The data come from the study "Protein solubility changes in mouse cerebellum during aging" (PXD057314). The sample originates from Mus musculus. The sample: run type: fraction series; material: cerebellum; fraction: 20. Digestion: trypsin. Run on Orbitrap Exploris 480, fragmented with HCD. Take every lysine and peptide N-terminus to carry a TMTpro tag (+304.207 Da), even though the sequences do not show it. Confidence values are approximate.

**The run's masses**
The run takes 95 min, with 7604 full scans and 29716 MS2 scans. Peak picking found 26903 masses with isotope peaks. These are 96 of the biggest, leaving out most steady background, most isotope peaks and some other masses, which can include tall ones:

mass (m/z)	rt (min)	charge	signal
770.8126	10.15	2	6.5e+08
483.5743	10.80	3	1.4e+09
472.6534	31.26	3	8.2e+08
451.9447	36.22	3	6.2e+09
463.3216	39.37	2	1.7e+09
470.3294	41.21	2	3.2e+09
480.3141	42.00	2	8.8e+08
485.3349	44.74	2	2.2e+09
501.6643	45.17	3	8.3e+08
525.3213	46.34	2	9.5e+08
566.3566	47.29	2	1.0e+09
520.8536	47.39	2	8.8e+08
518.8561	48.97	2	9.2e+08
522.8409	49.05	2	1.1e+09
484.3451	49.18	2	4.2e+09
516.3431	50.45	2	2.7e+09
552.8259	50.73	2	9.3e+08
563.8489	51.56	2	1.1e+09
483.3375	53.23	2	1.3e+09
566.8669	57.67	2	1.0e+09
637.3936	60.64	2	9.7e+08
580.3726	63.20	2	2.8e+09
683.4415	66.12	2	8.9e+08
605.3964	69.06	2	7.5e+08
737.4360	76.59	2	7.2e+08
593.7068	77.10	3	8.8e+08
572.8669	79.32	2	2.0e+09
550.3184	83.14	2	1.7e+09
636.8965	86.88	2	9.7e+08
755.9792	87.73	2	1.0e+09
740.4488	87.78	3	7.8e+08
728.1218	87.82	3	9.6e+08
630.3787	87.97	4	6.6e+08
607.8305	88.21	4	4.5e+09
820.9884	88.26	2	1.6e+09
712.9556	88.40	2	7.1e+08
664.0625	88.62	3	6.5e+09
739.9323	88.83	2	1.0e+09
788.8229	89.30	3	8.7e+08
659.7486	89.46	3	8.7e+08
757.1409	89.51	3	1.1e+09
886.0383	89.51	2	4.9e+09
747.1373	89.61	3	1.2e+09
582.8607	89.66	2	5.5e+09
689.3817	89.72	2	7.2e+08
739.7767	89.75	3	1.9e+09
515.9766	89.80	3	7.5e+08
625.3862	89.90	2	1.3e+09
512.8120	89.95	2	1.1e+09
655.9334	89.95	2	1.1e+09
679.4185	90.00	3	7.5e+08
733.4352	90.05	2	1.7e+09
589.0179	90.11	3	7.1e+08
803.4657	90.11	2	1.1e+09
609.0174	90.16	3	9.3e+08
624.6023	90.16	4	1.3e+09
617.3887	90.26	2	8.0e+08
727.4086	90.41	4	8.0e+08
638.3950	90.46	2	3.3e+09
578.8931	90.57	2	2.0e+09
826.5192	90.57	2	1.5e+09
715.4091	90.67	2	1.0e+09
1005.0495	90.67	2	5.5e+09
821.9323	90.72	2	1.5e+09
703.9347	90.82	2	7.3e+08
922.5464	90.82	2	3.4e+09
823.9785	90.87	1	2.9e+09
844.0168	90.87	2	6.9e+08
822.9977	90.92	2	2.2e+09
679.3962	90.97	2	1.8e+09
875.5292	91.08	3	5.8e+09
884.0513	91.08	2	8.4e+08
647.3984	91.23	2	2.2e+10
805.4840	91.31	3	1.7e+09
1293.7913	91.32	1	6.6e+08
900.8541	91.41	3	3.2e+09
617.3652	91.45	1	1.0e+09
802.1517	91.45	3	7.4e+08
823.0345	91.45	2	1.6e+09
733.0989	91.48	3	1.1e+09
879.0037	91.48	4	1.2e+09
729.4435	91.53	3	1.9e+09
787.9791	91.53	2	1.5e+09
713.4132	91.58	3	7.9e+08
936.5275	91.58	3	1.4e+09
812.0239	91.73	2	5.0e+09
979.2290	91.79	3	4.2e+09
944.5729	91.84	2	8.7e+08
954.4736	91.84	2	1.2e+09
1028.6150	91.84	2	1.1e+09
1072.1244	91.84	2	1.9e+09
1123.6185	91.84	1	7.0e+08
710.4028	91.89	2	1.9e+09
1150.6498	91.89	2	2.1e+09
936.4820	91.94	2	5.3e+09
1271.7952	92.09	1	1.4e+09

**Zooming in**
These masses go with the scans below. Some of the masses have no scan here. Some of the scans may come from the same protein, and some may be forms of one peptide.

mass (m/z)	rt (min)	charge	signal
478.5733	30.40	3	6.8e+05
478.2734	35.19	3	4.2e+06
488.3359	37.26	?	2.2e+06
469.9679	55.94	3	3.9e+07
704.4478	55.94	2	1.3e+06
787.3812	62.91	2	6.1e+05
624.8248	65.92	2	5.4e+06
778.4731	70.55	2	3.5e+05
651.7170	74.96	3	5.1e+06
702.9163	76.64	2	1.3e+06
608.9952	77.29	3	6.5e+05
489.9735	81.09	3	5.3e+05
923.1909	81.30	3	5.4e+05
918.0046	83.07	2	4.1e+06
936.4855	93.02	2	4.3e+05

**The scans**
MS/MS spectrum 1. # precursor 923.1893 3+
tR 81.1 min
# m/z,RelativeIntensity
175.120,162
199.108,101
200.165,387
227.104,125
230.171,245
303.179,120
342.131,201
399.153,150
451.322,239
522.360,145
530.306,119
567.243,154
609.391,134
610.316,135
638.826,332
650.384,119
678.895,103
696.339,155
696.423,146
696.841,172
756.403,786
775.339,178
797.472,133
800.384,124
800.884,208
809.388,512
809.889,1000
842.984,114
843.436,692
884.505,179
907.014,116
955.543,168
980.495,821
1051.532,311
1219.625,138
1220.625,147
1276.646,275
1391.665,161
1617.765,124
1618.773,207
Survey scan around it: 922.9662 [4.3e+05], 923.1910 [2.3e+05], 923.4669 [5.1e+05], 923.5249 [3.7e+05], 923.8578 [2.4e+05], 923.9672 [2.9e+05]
Ions assigned: y1 451.322; y2 522.360; y3 609.391; b6^2+ 650.384; b7^2+ 678.895; y4 696.423; y5 797.472; b10^2+ 842.984; y6 884.505; b11^2+ 907.014; y7 955.543
Peptide matches: {"TANKFEGLSQQASTSSAK": 0.99}
Protein: Arf-GAP with SH3 domain, ANK repeat and PH domain-containing protein 1 (Asap1, Q9QWY8)

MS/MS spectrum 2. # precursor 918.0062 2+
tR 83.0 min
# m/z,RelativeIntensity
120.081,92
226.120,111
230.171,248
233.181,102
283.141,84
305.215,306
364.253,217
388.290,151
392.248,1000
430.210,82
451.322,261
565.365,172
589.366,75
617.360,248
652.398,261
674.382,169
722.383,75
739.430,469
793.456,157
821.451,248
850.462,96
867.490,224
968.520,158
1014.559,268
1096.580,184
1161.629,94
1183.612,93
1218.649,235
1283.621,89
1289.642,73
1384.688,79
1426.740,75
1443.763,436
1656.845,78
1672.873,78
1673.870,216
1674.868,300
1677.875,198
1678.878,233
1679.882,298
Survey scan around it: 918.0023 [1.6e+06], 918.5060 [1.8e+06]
Ions assigned: Imm-F 120.081; PQ internal 226.120; PQG internal 283.141; whole tag 305.215; a1 364.253; b1 392.248; PQGF internal 430.210; y1 451.322; y2 565.365; a3 589.366; b3 617.360; y3 652.398; b4 674.382; y10^2+ 722.383; y4 739.430; a5 793.456; b5 821.451; y5-NH3 850.462; y5 867.490; b6 968.520; y6 1014.559; b7 1096.580; y7 1161.629; b8 1183.612; y8 1218.649; b10 1384.688; y10-NH3 1426.740; y10 1443.763
Peptide matches: {"SPQGFFQSSNK": 0.99}
Protein: Transcriptional repressor NF-X1 (Nfx1, B1AY10)

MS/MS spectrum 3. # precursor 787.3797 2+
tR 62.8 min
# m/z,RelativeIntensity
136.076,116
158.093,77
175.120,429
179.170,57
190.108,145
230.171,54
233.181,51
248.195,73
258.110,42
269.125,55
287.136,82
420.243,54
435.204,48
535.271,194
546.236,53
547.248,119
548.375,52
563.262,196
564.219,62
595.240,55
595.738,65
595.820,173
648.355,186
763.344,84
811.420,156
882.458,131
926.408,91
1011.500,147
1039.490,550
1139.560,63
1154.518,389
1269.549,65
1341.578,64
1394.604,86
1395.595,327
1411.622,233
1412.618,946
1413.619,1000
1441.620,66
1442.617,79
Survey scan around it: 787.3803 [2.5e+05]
Ions assigned: Imm-Y 136.076; y1-NH3 158.093; y1 175.120; EQ internal 258.110; y2-NH3 287.136; b1 420.243; y3 435.204; b2 535.271; y4-NH3 546.236; y4 563.262; b3 648.355; y6 763.344; b4 811.420; b5 882.458; y7 926.408; b6 1011.500; y8 1039.490; b7 1139.560; y9 1154.518
Peptide matches: {"DDLYAEQMER": 0.99}
Protein: FACT complex subunit SPT16 (Supt16h, Q920B9)

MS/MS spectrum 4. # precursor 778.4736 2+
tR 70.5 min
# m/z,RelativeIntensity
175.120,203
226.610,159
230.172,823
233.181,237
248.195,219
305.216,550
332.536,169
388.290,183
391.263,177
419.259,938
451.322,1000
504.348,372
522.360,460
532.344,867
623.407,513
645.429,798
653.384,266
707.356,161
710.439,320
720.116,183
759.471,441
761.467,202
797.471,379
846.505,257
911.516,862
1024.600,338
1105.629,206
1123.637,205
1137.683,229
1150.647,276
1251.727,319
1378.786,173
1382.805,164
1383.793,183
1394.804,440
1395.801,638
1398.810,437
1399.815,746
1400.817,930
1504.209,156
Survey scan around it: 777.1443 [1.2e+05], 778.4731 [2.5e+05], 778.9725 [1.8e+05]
Ions assigned: whole tag 305.216; a1 391.263; b1 419.259; y1 451.322; a2 504.348; y2 522.360; b2 532.344; y3 623.407; b3 645.429; y4 710.439; b4 759.471; y5 797.471; b5 846.505; y6 911.516; y7 1024.600; b8 1105.629; y8 1137.683
Peptide matches: {"NLLNSSTAK": 0.99}
Protein: Lysine-specific demethylase 3A (Kdm3a, Q6PCM1)

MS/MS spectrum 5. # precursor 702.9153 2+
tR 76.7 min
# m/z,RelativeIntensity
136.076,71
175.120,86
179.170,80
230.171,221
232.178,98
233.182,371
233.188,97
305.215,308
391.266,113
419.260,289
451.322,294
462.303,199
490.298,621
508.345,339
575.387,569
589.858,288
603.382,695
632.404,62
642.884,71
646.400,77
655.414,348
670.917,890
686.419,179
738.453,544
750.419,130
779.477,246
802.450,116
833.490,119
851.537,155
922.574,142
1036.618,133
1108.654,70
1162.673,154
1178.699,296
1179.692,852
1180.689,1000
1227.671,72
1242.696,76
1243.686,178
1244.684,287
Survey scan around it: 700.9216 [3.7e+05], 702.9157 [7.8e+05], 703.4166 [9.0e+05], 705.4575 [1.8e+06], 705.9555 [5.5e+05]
Ions assigned: whole tag 305.215; a1 391.266; b1 419.260; y1 451.322; a2 462.303; b2 490.298; y2 508.345; a3 575.387; b3 603.382; y3 655.414; precursor-CH4SO^2+ 670.917; b4-CH4SO 686.419; y4-CH4SO 738.453; b4 750.419; y4 802.450; b5-CH4SO 833.490; y5-CH4SO 851.537; y6-CH4SO 922.574
Peptide matches: {"NAIM[Oxidation]FGK": 0.99}
Protein: a variant or close relative of FACT complex subunit SPT16 (Supt16h, Q920B9)

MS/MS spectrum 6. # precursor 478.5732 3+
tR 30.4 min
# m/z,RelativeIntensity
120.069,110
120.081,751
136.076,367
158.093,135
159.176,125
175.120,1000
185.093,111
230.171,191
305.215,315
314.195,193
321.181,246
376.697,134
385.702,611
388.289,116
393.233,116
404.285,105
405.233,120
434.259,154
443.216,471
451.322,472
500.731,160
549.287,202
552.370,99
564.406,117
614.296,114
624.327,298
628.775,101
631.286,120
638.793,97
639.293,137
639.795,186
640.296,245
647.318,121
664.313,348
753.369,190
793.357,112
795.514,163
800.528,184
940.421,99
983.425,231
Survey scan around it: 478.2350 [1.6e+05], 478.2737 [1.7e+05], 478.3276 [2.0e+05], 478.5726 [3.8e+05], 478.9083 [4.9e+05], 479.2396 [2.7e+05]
Ions assigned: Imm-F 120.081; Imm-Y 136.076; y1-NH3 158.093; y1 175.120; whole tag 305.215; y2-NH3 314.195; y4^2+ 321.181; y5-H2O^2+ 376.697; y5^2+ 385.702; b1 434.259; y6^2+ 443.216; y7^2+ 500.731; b2 549.287; y4-NH3 624.327; b3 664.313; y5-NH3 753.369; b4 793.357; b5 940.421; y7-NH3 983.425
Peptide matches: {"EDDEFYRR": 0.99}
Protein: Beta-1,4-galactosyltransferase 7 (B4galt7, Q8R087)

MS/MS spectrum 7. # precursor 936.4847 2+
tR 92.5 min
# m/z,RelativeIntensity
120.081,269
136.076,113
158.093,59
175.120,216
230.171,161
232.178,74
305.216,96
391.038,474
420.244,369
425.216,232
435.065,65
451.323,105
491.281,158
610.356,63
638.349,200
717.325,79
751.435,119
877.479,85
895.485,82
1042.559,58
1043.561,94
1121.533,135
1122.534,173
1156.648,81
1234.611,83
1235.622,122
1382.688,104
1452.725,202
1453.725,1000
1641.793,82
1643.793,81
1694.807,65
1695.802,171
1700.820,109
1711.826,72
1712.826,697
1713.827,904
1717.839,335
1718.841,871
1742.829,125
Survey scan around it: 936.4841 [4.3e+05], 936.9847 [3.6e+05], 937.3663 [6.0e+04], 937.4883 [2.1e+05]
Ions assigned: Imm-F 120.081; Imm-Y 136.076; y1-NH3 158.093; y1 175.120; whole tag 305.216; b1 420.244; y3 425.216; b2 491.281; a3 610.356; b3 638.349; y5 717.325; b4 751.435; b6-H2O 877.479; b6 895.485; b7 1042.559; y9 1121.533; y9 isotope 1122.534; y10 1234.611; y10 isotope 1235.622; y12 1452.725
Peptide matches: {"DAFLGSFLYEYSR": 0.99}
Protein: Albumin (ALB, P02769, Bos taurus), a common contaminant

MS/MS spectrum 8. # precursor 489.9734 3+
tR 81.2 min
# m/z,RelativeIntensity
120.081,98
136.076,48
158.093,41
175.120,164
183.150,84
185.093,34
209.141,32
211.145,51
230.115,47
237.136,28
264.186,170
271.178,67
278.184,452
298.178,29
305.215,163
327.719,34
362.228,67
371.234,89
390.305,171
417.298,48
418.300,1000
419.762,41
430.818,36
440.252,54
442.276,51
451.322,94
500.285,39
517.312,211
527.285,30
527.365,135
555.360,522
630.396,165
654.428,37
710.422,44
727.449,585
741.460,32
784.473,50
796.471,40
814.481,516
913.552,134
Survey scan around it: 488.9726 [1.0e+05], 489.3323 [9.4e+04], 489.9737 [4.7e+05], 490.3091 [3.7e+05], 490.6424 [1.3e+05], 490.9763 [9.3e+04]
Ions assigned: y1-NH3 158.093; y1 175.120; PL-CO internal 183.150; SP internal 185.093; HV-CO internal 209.141; PL internal 211.145; TQ internal 230.115; HV internal 237.136; y2-NH3 271.178; b2^2+ 278.184; SPL internal 298.178; whole tag 305.215; b3^2+ 327.719; b4-H2O^2+ 362.228; b4^2+ 371.234; a1 390.305; b1 418.300; b5^2+ 419.762; PLTQ internal 440.252; y4-NH3 500.285; y4 517.312; a2 527.365; b2 555.360; y5 630.396; b3 654.428; y6-NH3 710.422; y6 727.449; b4 741.460; y7-H2O 796.471; y7 814.481; y8 913.552
Peptide matches: {"LHVSPLTQIR": 0.99}
Protein: Peptidylprolyl isomerase domain and WD repeat-containing protein 1 (Ppwd1, Q8CEC6)

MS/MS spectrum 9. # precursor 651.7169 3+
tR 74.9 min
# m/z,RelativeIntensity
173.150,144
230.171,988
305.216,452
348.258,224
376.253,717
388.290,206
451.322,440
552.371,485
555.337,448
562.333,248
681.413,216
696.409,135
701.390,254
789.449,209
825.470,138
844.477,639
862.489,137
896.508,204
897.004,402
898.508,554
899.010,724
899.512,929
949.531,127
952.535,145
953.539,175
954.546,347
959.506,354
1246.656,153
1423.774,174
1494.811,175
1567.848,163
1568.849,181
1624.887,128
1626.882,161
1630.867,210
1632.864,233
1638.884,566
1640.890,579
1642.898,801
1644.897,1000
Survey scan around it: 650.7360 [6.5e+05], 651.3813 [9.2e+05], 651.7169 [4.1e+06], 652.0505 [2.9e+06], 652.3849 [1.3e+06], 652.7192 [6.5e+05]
Ions assigned: whole tag 305.216; a1 348.258; b1 376.253; y1 451.322; y2 552.371; b4^2+ 555.337; b2 562.333; y3 681.413; y6^2+ 696.409; b6^2+ 701.390; y7^2+ 789.449; y4 844.477; y5 959.506
Peptide matches: {"AWKDYETK": 0.99}
Protein: Arf-GAP with SH3 domain, ANK repeat and PH domain-containing protein 1 (Asap1, Q9QWY8) (or a close relative)

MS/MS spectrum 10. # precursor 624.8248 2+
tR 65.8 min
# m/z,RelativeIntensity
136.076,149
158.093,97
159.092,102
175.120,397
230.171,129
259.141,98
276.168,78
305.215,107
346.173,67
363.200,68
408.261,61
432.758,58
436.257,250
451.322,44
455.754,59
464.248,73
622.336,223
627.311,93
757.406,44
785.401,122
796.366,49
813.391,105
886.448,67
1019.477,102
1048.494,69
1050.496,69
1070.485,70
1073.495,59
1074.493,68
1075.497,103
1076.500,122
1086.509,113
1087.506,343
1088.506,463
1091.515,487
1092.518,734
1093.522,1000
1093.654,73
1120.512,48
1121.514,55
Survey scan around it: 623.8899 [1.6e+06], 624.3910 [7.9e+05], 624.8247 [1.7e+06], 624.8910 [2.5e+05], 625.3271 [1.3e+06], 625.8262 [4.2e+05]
Ions assigned: Imm-Y 136.076; y1-NH3 158.093; Imm-W 159.092; y1 175.120; y2-NH3 259.141; y2 276.168; whole tag 305.215; y3-NH3 346.173; y3 363.200; a1 408.261; b1 436.257; y4 464.248; b2 622.336; y5 627.311; a3 757.406; b3 785.401; y6-NH3 796.366; y6 813.391; b4 886.448
Peptide matches: {"MWYTSTR": 0.99}
Protein: Threonine synthase-like 2 (Thnsl2, Q80W22)

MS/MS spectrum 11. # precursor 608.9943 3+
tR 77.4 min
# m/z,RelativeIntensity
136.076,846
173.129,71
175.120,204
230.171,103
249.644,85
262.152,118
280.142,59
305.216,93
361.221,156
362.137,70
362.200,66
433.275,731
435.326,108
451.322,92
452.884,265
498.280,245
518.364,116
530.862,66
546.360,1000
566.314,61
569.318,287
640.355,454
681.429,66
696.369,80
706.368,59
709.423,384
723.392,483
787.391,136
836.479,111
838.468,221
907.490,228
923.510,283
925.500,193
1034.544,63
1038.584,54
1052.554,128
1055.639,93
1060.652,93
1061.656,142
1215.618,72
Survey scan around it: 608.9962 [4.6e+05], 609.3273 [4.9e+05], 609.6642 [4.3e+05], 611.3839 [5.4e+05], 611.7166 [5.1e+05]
Ions assigned: Imm-Y 136.076; y1 175.120; y4^2+ 249.644; y2 262.152; AAH internal 280.142; whole tag 305.216; y3 361.221; b1 433.275; y4 498.280; a2 518.364; b2 546.360; y5 569.318; y6 640.355; a3 681.429; b3 709.423; y7-CH4SO 723.392; y7 787.391; y8-CH4SO 836.479; b4 838.468; b5-H2O 907.490; y9-CH4SO 923.510; b5 925.500; b6 1038.584; y10-CH4SO 1052.554; y11-CH4SO 1215.618
Peptide matches: {"QLYESLM[Oxidation]AAHVSR": 0.99}
Protein: Protein MIX23 (Mix23, Q8R3Q6)

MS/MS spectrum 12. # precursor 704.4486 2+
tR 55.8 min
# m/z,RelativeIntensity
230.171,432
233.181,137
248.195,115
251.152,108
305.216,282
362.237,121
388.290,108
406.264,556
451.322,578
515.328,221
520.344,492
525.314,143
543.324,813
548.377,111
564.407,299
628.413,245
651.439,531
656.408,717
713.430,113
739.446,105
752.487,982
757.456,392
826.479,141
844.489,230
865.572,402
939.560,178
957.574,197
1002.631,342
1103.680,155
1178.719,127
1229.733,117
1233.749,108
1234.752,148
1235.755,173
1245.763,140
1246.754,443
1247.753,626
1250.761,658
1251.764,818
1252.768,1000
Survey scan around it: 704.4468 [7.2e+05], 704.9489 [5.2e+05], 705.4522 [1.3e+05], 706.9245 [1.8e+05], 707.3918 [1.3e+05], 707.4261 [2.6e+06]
Ions assigned: HL internal 251.152; whole tag 305.216; b1 406.264; y1 451.322; a2 515.328; b2-H2O 525.314; b2 543.324; y2 564.407; a3 628.413; y3 651.439; b3 656.408; b4-H2O 739.446; y4 752.487; b4 757.456; b5-H2O 826.479; b5 844.489; y5 865.572; b6-H2O 939.560; b6 957.574; y6 1002.631
Peptide matches: {"THLTSLK": 0.99}
Protein: Translin (Tsn, Q62348)

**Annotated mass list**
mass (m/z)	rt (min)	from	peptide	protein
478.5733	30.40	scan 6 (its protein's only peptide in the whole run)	EDDEFYRR	B4galt7 (rests on one peptide)
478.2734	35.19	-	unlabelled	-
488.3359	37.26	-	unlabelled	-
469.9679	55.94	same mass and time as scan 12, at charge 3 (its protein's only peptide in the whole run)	THLTSLK	Tsn (rests on one peptide)
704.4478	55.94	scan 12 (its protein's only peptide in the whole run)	THLTSLK	Tsn (rests on one peptide)
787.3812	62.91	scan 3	DDLYAEQMER	Supt16h
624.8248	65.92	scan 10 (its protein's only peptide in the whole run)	MWYTSTR	Thnsl2 (rests on one peptide)
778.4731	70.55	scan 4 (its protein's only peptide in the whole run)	NLLNSSTAK	Kdm3a (rests on one peptide)
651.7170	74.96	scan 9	AWKDYETK	Asap1 (or a close relative)
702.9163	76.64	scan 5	NAIM[Oxidation]FGK	a variant or close relative of Supt16h
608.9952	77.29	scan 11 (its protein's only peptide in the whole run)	QLYESLM[Oxidation]AAHVSR	Mix23 (rests on one peptide)
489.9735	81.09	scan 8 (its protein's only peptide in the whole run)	LHVSPLTQIR	Ppwd1 (rests on one peptide)
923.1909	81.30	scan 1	TANKFEGLSQQASTSSAK	Asap1
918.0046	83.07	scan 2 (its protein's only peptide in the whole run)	SPQGFFQSSNK	Nfx1 (rests on one peptide)
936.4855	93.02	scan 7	DAFLGSFLYEYSR	ALB of Bos taurus, a contaminant

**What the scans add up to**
- Scans 1 and 9: 2 peptides of Arf-GAP with SH3 domain, ANK repeat and PH domain-containing protein 1 (Asap1, Q9QWY8). These scans cover residues 169-176 and 884-901 of its 1147 residues. 1 of the peptides could also come from a close relative.
- Scans 3 and 5: 2 peptides of FACT complex subunit SPT16 (Supt16h, Q920B9) or of its close relatives.